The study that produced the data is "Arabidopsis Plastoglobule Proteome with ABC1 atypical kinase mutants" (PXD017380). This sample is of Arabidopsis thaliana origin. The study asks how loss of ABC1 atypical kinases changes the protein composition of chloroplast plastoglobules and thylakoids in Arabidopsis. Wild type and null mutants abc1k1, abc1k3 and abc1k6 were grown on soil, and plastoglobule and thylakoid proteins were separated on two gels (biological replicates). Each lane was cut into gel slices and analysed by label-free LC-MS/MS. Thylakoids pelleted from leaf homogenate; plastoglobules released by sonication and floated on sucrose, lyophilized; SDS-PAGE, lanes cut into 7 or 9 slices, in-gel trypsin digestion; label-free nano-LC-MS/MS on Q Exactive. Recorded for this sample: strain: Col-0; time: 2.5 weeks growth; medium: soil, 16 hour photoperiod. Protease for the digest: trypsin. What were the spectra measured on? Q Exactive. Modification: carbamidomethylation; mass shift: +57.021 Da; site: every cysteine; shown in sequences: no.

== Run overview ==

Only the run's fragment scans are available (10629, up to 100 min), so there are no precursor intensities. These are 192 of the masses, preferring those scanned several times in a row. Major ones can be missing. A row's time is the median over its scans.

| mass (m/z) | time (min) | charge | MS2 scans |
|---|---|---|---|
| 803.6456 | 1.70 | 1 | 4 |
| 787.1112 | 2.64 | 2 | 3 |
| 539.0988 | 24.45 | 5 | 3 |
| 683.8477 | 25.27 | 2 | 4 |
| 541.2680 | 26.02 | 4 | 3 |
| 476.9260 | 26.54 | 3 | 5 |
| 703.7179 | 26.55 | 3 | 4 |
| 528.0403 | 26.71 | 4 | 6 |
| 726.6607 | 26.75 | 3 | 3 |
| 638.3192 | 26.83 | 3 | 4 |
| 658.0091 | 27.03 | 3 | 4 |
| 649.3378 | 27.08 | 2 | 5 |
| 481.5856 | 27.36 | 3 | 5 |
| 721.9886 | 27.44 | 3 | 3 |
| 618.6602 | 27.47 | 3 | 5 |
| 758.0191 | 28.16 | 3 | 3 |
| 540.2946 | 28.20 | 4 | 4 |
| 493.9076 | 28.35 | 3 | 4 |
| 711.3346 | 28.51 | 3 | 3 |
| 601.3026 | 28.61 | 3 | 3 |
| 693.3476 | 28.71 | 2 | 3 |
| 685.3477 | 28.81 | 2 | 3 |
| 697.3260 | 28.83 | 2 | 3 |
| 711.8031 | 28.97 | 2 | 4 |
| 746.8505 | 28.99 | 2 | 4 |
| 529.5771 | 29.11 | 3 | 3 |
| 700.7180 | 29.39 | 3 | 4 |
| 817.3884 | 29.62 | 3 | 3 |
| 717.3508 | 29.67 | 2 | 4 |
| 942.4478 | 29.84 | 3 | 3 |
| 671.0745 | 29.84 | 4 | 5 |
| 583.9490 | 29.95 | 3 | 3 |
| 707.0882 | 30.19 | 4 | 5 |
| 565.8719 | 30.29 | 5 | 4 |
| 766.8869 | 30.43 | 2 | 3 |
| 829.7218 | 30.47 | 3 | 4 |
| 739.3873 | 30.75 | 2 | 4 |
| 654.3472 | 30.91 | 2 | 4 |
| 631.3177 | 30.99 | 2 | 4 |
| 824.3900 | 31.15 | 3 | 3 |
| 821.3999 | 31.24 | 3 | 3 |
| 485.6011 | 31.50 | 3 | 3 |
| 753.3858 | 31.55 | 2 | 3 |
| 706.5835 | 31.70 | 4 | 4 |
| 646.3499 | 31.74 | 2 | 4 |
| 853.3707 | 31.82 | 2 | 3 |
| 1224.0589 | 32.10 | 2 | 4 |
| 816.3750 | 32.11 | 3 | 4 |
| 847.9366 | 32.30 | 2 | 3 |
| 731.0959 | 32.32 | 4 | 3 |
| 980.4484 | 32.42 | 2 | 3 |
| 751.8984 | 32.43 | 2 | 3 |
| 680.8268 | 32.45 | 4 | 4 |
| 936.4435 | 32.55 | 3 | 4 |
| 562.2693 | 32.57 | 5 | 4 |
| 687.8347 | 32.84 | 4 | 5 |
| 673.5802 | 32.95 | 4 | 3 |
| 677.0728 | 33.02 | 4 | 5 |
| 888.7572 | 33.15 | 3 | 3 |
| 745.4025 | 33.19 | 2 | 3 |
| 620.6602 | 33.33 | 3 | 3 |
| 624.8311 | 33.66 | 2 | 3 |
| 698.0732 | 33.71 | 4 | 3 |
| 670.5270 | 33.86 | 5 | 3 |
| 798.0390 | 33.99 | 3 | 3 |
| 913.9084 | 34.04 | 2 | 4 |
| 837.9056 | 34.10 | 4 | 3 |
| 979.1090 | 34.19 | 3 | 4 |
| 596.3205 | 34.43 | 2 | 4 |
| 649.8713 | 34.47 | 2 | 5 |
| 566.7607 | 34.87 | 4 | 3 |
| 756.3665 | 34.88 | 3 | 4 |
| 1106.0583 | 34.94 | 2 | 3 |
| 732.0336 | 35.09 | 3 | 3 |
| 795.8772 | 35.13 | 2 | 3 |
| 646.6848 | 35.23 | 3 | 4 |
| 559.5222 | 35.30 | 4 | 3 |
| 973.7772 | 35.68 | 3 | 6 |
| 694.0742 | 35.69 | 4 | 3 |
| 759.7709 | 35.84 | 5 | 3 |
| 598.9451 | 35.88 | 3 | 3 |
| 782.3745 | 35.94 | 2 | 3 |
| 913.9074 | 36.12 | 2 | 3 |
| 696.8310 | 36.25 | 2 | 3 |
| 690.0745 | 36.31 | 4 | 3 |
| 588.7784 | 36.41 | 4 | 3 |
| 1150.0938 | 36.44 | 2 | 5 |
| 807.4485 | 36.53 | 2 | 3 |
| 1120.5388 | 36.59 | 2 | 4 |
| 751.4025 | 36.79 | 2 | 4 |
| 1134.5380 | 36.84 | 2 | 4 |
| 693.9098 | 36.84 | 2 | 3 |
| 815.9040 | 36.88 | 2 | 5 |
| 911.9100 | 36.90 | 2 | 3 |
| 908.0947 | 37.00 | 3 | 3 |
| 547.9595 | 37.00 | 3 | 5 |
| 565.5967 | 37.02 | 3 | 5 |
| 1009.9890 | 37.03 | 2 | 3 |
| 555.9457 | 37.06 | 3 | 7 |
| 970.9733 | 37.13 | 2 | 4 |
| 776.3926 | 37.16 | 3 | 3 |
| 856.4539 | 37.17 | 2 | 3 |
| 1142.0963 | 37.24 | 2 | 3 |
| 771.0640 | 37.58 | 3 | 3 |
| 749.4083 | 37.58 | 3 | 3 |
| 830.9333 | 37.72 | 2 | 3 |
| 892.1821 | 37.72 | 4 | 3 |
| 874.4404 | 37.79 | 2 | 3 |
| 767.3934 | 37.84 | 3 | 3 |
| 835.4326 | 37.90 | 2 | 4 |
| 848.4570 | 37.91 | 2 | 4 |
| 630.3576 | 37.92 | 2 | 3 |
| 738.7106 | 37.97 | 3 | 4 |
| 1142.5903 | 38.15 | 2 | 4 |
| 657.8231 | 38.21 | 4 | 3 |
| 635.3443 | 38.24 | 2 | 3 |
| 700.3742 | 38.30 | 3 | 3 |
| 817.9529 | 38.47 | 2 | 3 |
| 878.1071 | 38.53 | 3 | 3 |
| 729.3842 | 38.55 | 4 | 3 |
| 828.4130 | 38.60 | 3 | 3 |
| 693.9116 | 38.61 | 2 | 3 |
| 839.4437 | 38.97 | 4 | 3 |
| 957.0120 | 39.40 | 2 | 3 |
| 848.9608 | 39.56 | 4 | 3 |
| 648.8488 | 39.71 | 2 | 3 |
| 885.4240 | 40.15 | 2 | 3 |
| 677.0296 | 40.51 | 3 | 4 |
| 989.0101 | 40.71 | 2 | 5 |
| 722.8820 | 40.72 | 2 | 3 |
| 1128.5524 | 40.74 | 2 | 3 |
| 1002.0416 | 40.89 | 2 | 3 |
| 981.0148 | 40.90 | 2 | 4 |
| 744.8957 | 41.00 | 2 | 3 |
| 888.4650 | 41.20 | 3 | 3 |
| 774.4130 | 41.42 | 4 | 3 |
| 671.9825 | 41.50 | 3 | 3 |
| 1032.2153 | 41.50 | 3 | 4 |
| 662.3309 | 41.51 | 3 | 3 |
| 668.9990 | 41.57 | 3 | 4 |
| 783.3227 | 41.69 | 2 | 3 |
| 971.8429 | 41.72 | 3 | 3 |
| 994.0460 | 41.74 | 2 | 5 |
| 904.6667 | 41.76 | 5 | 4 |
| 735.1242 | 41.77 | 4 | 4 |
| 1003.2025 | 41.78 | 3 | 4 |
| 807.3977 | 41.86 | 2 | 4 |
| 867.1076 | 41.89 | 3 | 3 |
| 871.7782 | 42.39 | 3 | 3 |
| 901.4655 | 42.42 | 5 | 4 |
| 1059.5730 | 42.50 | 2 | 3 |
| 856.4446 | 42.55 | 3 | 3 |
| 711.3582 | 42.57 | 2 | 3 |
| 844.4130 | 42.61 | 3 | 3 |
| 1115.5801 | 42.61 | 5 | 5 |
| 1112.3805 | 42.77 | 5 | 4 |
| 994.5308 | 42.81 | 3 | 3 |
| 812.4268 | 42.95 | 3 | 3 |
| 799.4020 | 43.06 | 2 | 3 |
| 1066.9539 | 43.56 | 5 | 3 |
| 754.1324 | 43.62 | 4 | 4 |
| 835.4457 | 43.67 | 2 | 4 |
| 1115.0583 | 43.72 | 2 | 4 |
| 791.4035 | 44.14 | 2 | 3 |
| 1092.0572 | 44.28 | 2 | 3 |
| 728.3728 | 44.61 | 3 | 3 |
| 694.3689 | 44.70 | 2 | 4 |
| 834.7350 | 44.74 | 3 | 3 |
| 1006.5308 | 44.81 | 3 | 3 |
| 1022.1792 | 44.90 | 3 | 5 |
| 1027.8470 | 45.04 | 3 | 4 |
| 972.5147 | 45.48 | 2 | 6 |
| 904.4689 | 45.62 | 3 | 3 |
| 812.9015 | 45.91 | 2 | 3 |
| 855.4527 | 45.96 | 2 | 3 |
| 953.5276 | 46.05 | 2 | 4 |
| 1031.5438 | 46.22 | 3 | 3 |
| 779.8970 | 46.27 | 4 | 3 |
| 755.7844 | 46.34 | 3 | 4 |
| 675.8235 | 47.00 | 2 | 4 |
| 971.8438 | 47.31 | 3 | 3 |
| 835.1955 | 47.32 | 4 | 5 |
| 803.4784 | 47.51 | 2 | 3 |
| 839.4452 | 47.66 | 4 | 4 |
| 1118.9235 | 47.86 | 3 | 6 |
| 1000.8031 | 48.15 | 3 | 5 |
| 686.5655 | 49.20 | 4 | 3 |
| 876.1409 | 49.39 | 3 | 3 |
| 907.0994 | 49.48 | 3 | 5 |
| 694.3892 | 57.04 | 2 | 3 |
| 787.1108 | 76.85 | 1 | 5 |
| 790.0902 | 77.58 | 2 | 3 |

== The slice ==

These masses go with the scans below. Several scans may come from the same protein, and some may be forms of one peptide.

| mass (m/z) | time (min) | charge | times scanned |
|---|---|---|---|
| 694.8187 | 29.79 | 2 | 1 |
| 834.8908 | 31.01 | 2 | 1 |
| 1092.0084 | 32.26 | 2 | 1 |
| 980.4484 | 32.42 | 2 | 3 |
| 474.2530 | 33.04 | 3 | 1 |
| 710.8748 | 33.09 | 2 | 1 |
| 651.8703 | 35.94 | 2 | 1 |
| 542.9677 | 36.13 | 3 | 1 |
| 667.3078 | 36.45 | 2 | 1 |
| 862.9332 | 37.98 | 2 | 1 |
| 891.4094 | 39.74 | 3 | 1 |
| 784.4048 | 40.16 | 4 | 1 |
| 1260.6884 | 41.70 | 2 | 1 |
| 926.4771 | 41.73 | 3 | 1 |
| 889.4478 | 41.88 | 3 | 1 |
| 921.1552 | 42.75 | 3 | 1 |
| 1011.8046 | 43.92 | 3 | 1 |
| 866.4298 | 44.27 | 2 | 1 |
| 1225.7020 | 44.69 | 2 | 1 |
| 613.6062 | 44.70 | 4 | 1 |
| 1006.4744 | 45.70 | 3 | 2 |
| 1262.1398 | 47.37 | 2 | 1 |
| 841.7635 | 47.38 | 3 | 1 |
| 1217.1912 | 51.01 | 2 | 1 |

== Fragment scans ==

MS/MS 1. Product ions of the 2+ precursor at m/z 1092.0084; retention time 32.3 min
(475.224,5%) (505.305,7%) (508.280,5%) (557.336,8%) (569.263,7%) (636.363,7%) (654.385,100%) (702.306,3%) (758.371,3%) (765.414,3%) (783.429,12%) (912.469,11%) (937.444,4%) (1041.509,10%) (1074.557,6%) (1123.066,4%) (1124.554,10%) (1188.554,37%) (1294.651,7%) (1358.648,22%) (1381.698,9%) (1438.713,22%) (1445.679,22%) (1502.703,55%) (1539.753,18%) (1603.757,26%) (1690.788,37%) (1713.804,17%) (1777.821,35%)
Peak labels:
654.385	y6
1502.703	y14
1690.788	y16
1188.554	y10
1777.821	y17
1603.757	y15
1438.713	y14-CH4SO
1445.679	y13
1358.648	y12
1539.753	y15-CH4SO
783.429	y7
912.469	y8
1041.509	y9
1124.554	y10-CH4SO
557.336	y5
1294.651	y12-CH4SO
636.363	y6-H2O
475.224	b4-H2O
508.280	int PPEAL
937.444	y18-NH3^2
765.414	y7-H2O
Match: EYLSSTGSGIM(+15.99)EEEPPEALK [very high]
Source protein: Uncharacterized protein (DL4070W, F4JKZ9)

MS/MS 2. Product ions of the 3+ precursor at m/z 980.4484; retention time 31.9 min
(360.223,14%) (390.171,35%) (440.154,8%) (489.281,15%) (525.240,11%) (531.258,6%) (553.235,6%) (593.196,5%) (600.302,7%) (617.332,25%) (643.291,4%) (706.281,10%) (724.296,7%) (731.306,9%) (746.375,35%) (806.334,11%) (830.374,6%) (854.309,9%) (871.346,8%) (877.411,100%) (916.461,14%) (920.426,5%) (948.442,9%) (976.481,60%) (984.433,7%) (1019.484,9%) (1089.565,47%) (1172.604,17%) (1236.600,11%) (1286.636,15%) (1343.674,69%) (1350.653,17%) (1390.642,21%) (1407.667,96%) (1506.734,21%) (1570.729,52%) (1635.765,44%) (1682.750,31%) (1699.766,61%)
Peak labels: nothing assigned
Match: no confident match
Several fragments fit a peptide of similar m/z: LM(+15.99)EYGNM(+15.99)LVMEQENVK [z=2] - y3 360.223, b3 390.171, b4 553.235, b6 724.296, y7 877.411, y8 976.481, y9 1089.565, y10 1236.600, y12 1407.667, y13 1570.729, y14 1699.766

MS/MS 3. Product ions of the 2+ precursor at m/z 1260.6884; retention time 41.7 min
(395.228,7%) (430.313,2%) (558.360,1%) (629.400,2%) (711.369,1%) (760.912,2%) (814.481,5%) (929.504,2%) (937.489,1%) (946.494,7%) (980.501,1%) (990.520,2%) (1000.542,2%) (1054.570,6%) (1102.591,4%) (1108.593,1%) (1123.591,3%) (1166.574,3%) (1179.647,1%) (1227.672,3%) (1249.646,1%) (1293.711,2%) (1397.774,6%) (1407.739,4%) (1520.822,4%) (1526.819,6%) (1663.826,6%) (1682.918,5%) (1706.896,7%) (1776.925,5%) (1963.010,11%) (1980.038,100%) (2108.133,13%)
Peak labels:
1980.038	y20
2108.133	y21
1963.010	b20
395.228	b4-H2O
1706.896	b17
946.494	b19^2
1054.570	y21^2
1397.774	y14
1526.819	y15
1682.918	y17
814.481	y8
1407.739	b14
1102.591	b22^2
1520.822	b15
1227.672	y12
1123.591	b11
929.504	y9
1000.542	y10
990.520	y20^2
760.912	b15^2
1293.711	b13
629.400	y6
558.360	y5
937.489	b19-H2O^2
Match: (+42.01)-AVSIKPEAGVEGLNIADNAAQLIGK [moderate]
Source protein: Cysteine synthase, chloroplastic/chromoplastic (OASB, P47999), if the peptide is right

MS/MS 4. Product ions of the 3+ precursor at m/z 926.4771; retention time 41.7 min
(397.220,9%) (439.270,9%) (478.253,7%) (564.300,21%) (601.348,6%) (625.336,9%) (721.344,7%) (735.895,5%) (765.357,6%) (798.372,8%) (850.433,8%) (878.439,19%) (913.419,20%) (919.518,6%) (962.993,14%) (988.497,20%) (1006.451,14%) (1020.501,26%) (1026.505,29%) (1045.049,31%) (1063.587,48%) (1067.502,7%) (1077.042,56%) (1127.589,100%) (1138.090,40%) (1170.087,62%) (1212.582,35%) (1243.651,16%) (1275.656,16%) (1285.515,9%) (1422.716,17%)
Peak labels:
1127.589	y10
1170.087	y20^2
1077.042	y19^2
1063.587	y10-CH4SO
1138.090	y20-CH4SO^2
1045.049	y19-CH4SO^2
1020.501	y18^2
564.300	y10^2
962.993	y17^2
625.336	b5
721.344	y6
478.253	y4
Match: IDPLWLDTAARPWDPPLVQDGM(+15.99)VR [high]
Source protein: Phosphoglycerate mutase family protein (At3g60440, F4JBU0)

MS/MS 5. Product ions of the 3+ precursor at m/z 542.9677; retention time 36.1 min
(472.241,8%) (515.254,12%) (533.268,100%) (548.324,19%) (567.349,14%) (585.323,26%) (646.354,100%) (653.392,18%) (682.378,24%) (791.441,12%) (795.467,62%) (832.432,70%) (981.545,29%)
Peak labels:
646.354	y6
533.268	y5
832.432	y7
795.467	b7
981.545	b8
585.323	b5
682.378	b6
515.254	y5-H2O
472.241	int DKID
Match: IDKIDPLWLDTAAR [high]
Source protein: Phosphoglycerate mutase family protein (At3g60440, F4JBU0)

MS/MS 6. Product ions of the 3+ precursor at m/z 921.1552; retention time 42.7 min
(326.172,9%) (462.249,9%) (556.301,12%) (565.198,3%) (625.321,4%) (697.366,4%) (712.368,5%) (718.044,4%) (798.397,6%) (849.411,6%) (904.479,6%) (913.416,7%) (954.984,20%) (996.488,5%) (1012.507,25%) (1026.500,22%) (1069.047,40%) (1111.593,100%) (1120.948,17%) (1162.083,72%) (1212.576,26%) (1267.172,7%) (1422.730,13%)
Relative to scan 4, this peptide measures about 15.97 Da lighter. Shifted by that mass, divided by the ion's charge: that scan's y18^2 to 1012.507, y19^2 to 1069.047, y20^2 to 1162.083.
Peak labels:
1111.593	y10
1162.083	y20^2
1069.047	y19^2
1012.507	y18^2
954.984	y17^2
556.301	y10^2
462.249	y4
326.172	b3
1267.172	y22^2
904.479	y16^2
Match: IDPLWLDTAARPWDPPLVQDGMVR [high]
Source protein: Phosphoglycerate mutase family protein (At3g60440, F4JBU0)

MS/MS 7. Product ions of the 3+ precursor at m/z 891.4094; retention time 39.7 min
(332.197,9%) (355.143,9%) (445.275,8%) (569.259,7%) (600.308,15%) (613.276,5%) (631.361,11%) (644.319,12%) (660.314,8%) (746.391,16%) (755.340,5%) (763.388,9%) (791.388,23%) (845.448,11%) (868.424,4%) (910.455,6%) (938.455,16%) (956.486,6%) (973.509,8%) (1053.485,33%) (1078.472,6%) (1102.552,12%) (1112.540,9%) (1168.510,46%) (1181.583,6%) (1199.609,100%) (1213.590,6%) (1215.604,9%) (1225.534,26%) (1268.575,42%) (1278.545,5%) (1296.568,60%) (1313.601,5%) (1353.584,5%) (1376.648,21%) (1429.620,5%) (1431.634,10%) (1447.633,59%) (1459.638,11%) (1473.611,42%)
Peak labels: nothing assigned
Match: no reliable match

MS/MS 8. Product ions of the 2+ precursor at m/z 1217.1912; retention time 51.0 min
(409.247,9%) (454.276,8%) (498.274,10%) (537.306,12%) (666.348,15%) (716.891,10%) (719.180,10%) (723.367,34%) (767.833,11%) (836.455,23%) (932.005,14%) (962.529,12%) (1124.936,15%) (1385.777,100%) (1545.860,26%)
Peak labels:
1385.777	y16
723.367	b7
836.455	b8
666.348	b6
537.306	b5
409.247	b4
Match: (-17.03)-QLALQEGLLVGISSGAAAAAAIQVAK [low]
Source protein: Cysteine synthase, chloroplastic/chromoplastic (OASB, P47999), if the peptide is right

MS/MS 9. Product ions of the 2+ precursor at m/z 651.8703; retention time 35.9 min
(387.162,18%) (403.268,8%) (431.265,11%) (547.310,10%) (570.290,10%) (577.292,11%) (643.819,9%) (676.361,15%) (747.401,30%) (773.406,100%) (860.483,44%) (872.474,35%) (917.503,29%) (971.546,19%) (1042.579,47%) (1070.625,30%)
Peak labels:
773.406	y7
1042.579	y10
872.474	y8
971.546	y9
676.361	y6
431.265	b4
547.310	y5
Match: FLAVVPETLEGK [very high]
Source protein: Uncharacterized protein (DL4070W, F4JKZ9)

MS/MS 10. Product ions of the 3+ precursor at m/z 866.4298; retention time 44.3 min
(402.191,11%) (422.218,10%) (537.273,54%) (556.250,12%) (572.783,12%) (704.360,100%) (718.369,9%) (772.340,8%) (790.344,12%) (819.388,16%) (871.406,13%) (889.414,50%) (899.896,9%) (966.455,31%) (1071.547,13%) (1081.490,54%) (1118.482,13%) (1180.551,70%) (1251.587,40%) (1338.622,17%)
Peak labels:
704.360	y7
1180.551	y11
1081.490	y10
889.414	b8
1251.587	y12
966.455	y9
1338.622	y13
819.388	y8
871.406	b8-H2O
790.344	b7
772.340	b7-H2O
Match: CIQTASEVIAALSAVDFDPNATSSK selected as M+2 [high]
Source protein: Phosphoglycerate mutase family protein (At3g60440, F4JBU0)

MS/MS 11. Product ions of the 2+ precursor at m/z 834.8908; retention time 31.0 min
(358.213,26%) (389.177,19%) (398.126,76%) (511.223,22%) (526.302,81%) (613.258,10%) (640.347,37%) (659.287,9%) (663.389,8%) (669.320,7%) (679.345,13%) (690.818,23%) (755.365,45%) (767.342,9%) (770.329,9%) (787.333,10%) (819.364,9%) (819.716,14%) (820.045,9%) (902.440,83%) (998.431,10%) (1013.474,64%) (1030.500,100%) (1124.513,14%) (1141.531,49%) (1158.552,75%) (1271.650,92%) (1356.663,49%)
Peak labels:
1030.500	y9
1271.650	y11
902.440	y8
526.302	y5
1158.552	y10
1013.474	y9-NH3
1141.531	y10-NH3
755.365	y7
640.347	y6
358.213	y3
511.223	b4
767.342	b6
Match: SYM(+15.99)LQQFDNPANPK [very high]
Source protein: Cysteine synthase, chloroplastic/chromoplastic (OASB, P47999)

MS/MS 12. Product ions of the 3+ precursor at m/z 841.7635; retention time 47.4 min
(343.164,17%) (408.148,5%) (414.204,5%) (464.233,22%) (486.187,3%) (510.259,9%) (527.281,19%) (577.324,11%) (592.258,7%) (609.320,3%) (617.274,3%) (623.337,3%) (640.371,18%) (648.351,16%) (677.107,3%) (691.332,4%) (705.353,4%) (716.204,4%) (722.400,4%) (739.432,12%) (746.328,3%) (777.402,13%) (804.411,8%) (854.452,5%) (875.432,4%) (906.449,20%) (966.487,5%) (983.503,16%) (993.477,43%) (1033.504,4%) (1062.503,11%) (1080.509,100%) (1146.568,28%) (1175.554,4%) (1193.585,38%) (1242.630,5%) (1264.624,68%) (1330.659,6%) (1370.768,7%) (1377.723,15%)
Peak labels:
1080.509	y10
1264.624	y12
993.477	y9
1193.585	y11
1146.568	b10
464.233	y4
906.449	y8
527.281	b5
640.371	b6
343.164	b3
983.503	b9
648.351	y6
1377.723	y13
777.402	y7
739.432	b7
577.324	y5
1062.503	y10-H2O
510.259	b5-NH3
966.487	b9-NH3
1242.630	b11-NH3
854.452	b8
722.400	b7-NH3
623.337	b6-NH3
Match: NLDLAIVDEYIAISSEEAIETSK [very high]
Source protein: Cysteine synthase, chloroplastic/chromoplastic (OASB, P47999)

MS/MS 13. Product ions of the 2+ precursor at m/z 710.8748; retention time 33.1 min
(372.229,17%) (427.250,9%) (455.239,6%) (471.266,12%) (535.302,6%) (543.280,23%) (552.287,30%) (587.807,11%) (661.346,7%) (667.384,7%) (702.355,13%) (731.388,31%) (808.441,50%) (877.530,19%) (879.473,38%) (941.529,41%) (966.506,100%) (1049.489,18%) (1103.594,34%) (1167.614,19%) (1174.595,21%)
Peak labels:
966.506	y8
808.441	y6
879.473	y7
552.287	y9^2
543.280	y9-H2O^2
1174.595	y10
702.355	prec-NH3^2
587.807	y10^2
427.250	a4
661.346	y11^2
455.239	b4
Match: VFAHSAPIFFER [very high]
Source protein: Uncharacterized protein (DL4070W, F4JKZ9)

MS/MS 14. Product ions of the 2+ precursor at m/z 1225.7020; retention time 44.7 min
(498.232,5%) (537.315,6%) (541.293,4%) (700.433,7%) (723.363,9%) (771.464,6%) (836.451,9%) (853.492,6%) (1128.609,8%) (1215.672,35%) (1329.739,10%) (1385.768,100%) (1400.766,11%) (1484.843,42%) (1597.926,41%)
Peak labels:
1385.768	y16
1484.843	y17
1597.926	y18
1215.672	y14
723.363	b7-NH3
836.451	b8-NH3
700.433	y7
771.464	y8
853.492	b8
Match: QLALQEGLLVGISSGAAAAAAIQVAK [low]
Source protein: Cysteine synthase, chloroplastic/chromoplastic (OASB, P47999), if the peptide is right

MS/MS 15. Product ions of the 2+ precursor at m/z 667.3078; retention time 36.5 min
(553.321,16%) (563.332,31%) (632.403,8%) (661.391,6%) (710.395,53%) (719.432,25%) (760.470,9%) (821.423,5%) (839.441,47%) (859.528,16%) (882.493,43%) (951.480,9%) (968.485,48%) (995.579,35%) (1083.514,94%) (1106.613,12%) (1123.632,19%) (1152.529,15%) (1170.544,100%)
Peak labels:
1170.544	y9
1083.514	y8
710.395	y5
968.485	y7
839.441	y6
563.332	y4
1152.529	y9-H2O
Match: YSDEEFFQIR [very high]
Source protein: Uncharacterized protein (DL4070W, F4JKZ9)

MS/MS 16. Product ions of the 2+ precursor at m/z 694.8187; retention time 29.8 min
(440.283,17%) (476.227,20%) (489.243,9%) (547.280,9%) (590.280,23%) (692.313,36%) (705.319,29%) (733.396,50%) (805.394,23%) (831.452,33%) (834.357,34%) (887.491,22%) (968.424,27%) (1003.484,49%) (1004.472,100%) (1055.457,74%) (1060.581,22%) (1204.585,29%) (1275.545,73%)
Peak labels:
1055.457	y9
1275.545	y11
692.313	y6
968.424	y8
805.394	y7
Match: IGYSM(+31.99)ITDAEEK [high]
Source protein: Cysteine synthase, chloroplastic/chromoplastic (OASB, P47999)

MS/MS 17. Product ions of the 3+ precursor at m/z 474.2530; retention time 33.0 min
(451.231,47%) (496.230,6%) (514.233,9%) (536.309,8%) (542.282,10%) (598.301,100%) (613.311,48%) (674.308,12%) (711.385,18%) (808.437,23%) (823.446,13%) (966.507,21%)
Peak labels:
598.301	y4
613.311	b6
451.231	y3
808.437	y6
966.507	y8
711.385	y5
823.446	b8
Match: VFAHSAPIFFER [very high]
Source protein: Uncharacterized protein (DL4070W, F4JKZ9)

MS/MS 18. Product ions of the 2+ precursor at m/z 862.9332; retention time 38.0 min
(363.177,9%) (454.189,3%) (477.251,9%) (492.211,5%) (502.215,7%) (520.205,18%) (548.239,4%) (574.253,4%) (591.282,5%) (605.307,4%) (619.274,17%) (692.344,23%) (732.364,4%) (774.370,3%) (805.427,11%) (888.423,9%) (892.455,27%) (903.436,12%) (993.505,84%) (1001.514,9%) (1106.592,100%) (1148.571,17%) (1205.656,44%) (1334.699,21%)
Peak labels:
1106.592	y10
993.505	y9
1205.656	y11
892.455	y8
692.344	y6
1334.699	y12
520.205	b5
619.274	b6
805.427	y7
477.251	y4
492.211	a5
591.282	a6
605.307	y5
732.364	b7
Match: AGDFEVITSLSQCGIK [very high]
Source protein: Phosphoglycerate mutase family protein (At3g60440, F4JBU0)

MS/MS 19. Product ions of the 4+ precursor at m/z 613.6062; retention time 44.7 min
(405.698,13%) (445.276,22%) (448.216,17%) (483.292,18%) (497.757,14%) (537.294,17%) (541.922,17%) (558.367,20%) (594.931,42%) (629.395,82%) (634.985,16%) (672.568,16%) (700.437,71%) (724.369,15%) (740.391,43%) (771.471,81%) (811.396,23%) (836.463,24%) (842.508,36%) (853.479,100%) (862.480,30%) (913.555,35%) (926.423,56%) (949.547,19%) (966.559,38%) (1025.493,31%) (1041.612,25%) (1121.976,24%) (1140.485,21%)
Peak labels:
853.479	b8
629.395	y6
771.471	y8
700.437	y7
740.391	b7
966.559	b9
842.508	y9
913.555	y10
1041.612	y12
836.463	b8-NH3
445.276	y4
558.367	y5
949.547	b9-NH3
537.294	b5-NH3
Match: QLALQEGLLVGISSGAAAAAAIQVAK selected as M+1 [high]
Source protein: Cysteine synthase, chloroplastic/chromoplastic (OASB, P47999)

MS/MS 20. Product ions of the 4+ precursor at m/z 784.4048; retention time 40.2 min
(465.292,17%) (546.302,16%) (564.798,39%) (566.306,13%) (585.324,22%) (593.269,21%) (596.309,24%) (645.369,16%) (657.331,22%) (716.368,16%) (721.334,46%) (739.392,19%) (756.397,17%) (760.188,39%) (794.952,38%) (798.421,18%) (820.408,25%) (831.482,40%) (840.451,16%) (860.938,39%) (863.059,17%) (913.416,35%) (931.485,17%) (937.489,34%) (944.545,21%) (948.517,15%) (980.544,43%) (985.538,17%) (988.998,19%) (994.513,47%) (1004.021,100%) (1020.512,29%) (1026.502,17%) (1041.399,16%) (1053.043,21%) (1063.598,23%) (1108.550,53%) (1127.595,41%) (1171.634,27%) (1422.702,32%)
Peak labels:
1004.021	b17^2
721.334	y6
1127.595	y10
937.489	b16-H2O^2
1020.512	y18^2
820.408	y7
1063.598	y10-CH4SO
657.331	y6-CH4SO
585.324	b5
593.269	y5
Match: IDKIDPLWLDTAARPWDPPLVQDGM(+15.99)VR selected as M+1 [low]
Source protein: Phosphoglycerate mutase family protein (At3g60440, F4JBU0), if the peptide is right

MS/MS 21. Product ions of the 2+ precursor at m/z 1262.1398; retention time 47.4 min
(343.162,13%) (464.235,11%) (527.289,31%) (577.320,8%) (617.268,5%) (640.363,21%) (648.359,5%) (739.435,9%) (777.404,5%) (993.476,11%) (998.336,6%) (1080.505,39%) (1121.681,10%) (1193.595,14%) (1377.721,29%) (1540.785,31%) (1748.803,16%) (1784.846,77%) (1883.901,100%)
The same neutral mass as scan 12, in a different charge state and at about the same time. The peaks in common include scan 12's y4, y5, y6, y7, y9, y10, y11 and y13.
Peak labels:
1883.901	y17
1784.846	y16
1080.505	y10
527.289	b5
1540.785	y14
1377.721	y13
640.363	b6
1193.595	y11
343.162	b3
464.235	y4
993.476	y9
739.435	b7
577.320	y5
777.404	y7
648.359	y6
Match: NLDLAIVDEYIAISSEEAIETSK [very high]
Source protein: Cysteine synthase, chloroplastic/chromoplastic (OASB, P47999)

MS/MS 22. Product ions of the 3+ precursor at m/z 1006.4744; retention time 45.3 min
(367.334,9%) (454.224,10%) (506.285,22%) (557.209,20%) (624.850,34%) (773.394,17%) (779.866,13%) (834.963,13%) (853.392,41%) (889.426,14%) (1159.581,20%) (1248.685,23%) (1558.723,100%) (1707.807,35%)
Peak labels:
1558.723	y14
853.392	y15^2
557.209	b4
779.866	y14^2
Match: FDFM(+15.99)ISELEAIFPDGMVDHSVDPVYK [low]
Source protein: Phosphoglycerate mutase family protein (At3g60440, F4JBU0), if the peptide is right

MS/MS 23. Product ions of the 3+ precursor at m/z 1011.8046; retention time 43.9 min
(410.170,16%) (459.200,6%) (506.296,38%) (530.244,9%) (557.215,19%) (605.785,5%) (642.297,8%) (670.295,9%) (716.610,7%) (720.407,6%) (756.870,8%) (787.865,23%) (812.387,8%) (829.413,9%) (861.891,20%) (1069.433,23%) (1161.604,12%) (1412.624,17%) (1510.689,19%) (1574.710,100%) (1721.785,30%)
Peak labels:
1574.710	y14
506.296	y4
1721.785	y15
787.865	y14^2
557.215	b4
410.170	b3
670.295	b5
642.297	a5
Match: FDFM(+15.99)ISELEAIFPDGM(+15.99)VDHSVDPVYK [low]
Source protein: Phosphoglycerate mutase family protein (At3g60440, F4JBU0), if the peptide is right

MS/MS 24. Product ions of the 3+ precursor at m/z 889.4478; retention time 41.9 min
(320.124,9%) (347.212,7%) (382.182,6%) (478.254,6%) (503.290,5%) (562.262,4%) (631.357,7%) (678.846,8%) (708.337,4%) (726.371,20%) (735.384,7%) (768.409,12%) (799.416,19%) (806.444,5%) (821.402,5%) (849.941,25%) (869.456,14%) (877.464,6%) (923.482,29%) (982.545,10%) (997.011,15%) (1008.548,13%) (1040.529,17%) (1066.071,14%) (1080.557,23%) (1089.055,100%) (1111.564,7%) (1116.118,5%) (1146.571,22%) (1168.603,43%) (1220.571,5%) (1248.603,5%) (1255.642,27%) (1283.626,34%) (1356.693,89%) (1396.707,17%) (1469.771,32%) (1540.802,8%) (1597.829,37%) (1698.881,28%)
Peak labels:
1089.055	y20^2
1356.693	y12
1168.603	y10
1597.829	y15
1469.771	y13
923.482	y17^2
1698.881	y16
1255.642	y11
849.941	y16^2
1080.557	y20-NH3^2
1146.571	y21^2
726.371	y13-H2O^2
799.416	y15^2
1040.529	y19^2
997.011	y18^2
869.456	y7
768.409	y6
982.545	y8
320.124	int GFD
678.846	y12^2
1540.802	y14
1111.564	y9
735.384	y13^2
631.357	y5
503.290	y4
1248.603	y23^2
Match: GLGFDPSFFTGAITSGELTHQSLQR [very high]
Source protein: Uncharacterized protein At5g10460 (At5g10460, Q8RXZ5)

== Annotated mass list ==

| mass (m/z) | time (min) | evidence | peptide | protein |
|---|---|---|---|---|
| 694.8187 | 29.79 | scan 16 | IGYSM(+31.99)ITDAEEK | OASB |
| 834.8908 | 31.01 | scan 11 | SYM(+15.99)LQQFDNPANPK | OASB |
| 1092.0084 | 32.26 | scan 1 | EYLSSTGSGIM(+15.99)EEEPPEALK | Uncharacterized protein (F4JKZ9) |
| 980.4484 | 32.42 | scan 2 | no label | - |
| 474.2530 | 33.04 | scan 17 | VFAHSAPIFFER | Uncharacterized protein (F4JKZ9) |
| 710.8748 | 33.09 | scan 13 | VFAHSAPIFFER | Uncharacterized protein (F4JKZ9) |
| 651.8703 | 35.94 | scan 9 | FLAVVPETLEGK | Uncharacterized protein (F4JKZ9) |
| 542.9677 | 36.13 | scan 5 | IDKIDPLWLDTAAR | Phosphoglycerate mutase family protein (F4JBU0) |
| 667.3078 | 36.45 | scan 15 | YSDEEFFQIR | Uncharacterized protein (F4JKZ9) |
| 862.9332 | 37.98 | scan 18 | AGDFEVITSLSQCGIK | Phosphoglycerate mutase family protein (F4JBU0) |
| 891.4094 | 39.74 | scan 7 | no label | - |
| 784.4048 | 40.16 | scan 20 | IDKIDPLWLDTAARPWDPPLVQDGM(+15.99)VR selected as M+1 (uncertain) | Phosphoglycerate mutase family protein (F4JBU0), if the peptide is right |
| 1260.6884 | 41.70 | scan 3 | (+42.01)-AVSIKPEAGVEGLNIADNAAQLIGK (uncertain) | OASB, if the peptide is right |
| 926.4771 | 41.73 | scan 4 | IDPLWLDTAARPWDPPLVQDGM(+15.99)VR | Phosphoglycerate mutase family protein (F4JBU0) |
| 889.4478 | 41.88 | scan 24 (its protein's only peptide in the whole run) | GLGFDPSFFTGAITSGELTHQSLQR | Uncharacterized protein At5g10460 (Q8RXZ5) (rests on one peptide) |
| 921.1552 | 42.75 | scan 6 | IDPLWLDTAARPWDPPLVQDGMVR | Phosphoglycerate mutase family protein (F4JBU0) |
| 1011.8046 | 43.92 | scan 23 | FDFM(+15.99)ISELEAIFPDGM(+15.99)VDHSVDPVYK (uncertain) | Phosphoglycerate mutase family protein (F4JBU0), if the peptide is right |
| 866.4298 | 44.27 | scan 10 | CIQTASEVIAALSAVDFDPNATSSK selected as M+2 | Phosphoglycerate mutase family protein (F4JBU0) |
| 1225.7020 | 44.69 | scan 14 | QLALQEGLLVGISSGAAAAAAIQVAK (uncertain) | OASB, if the peptide is right |
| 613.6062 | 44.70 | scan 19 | QLALQEGLLVGISSGAAAAAAIQVAK selected as M+1 | OASB |
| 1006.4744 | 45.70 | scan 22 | FDFM(+15.99)ISELEAIFPDGMVDHSVDPVYK (uncertain) | Phosphoglycerate mutase family protein (F4JBU0), if the peptide is right |
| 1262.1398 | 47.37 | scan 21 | NLDLAIVDEYIAISSEEAIETSK | OASB |
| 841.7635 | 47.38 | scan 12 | NLDLAIVDEYIAISSEEAIETSK | OASB |
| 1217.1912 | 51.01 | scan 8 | (-17.03)-QLALQEGLLVGISSGAAAAAAIQVAK (uncertain) | OASB, if the peptide is right |

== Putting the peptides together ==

- Scans 1, 9, 13, 15 and 17: 4 peptides of Uncharacterized protein (DL4070W, F4JKZ9). These scans cover residues 110-121, 168-179, 191-200 and 265-284 of its 289 residues.
- Scans 4, 5, 6, 10 and 18: 4 peptides of Phosphoglycerate mutase family protein (At3g60440, F4JBU0). These scans cover residues 47-73, 100-124 and 264-279 of its 291 residues. Scans 20, 22 and 23 may belong here too.
- Scans 11, 12, 16, 19 and 21: 4 peptides of Cysteine synthase, chloroplastic/chromoplastic (OASB, P47999). These scans cover residues 119-130, 212-225 and 304-352 of its 392 residues. Scans 3, 8 and 14 may belong here too.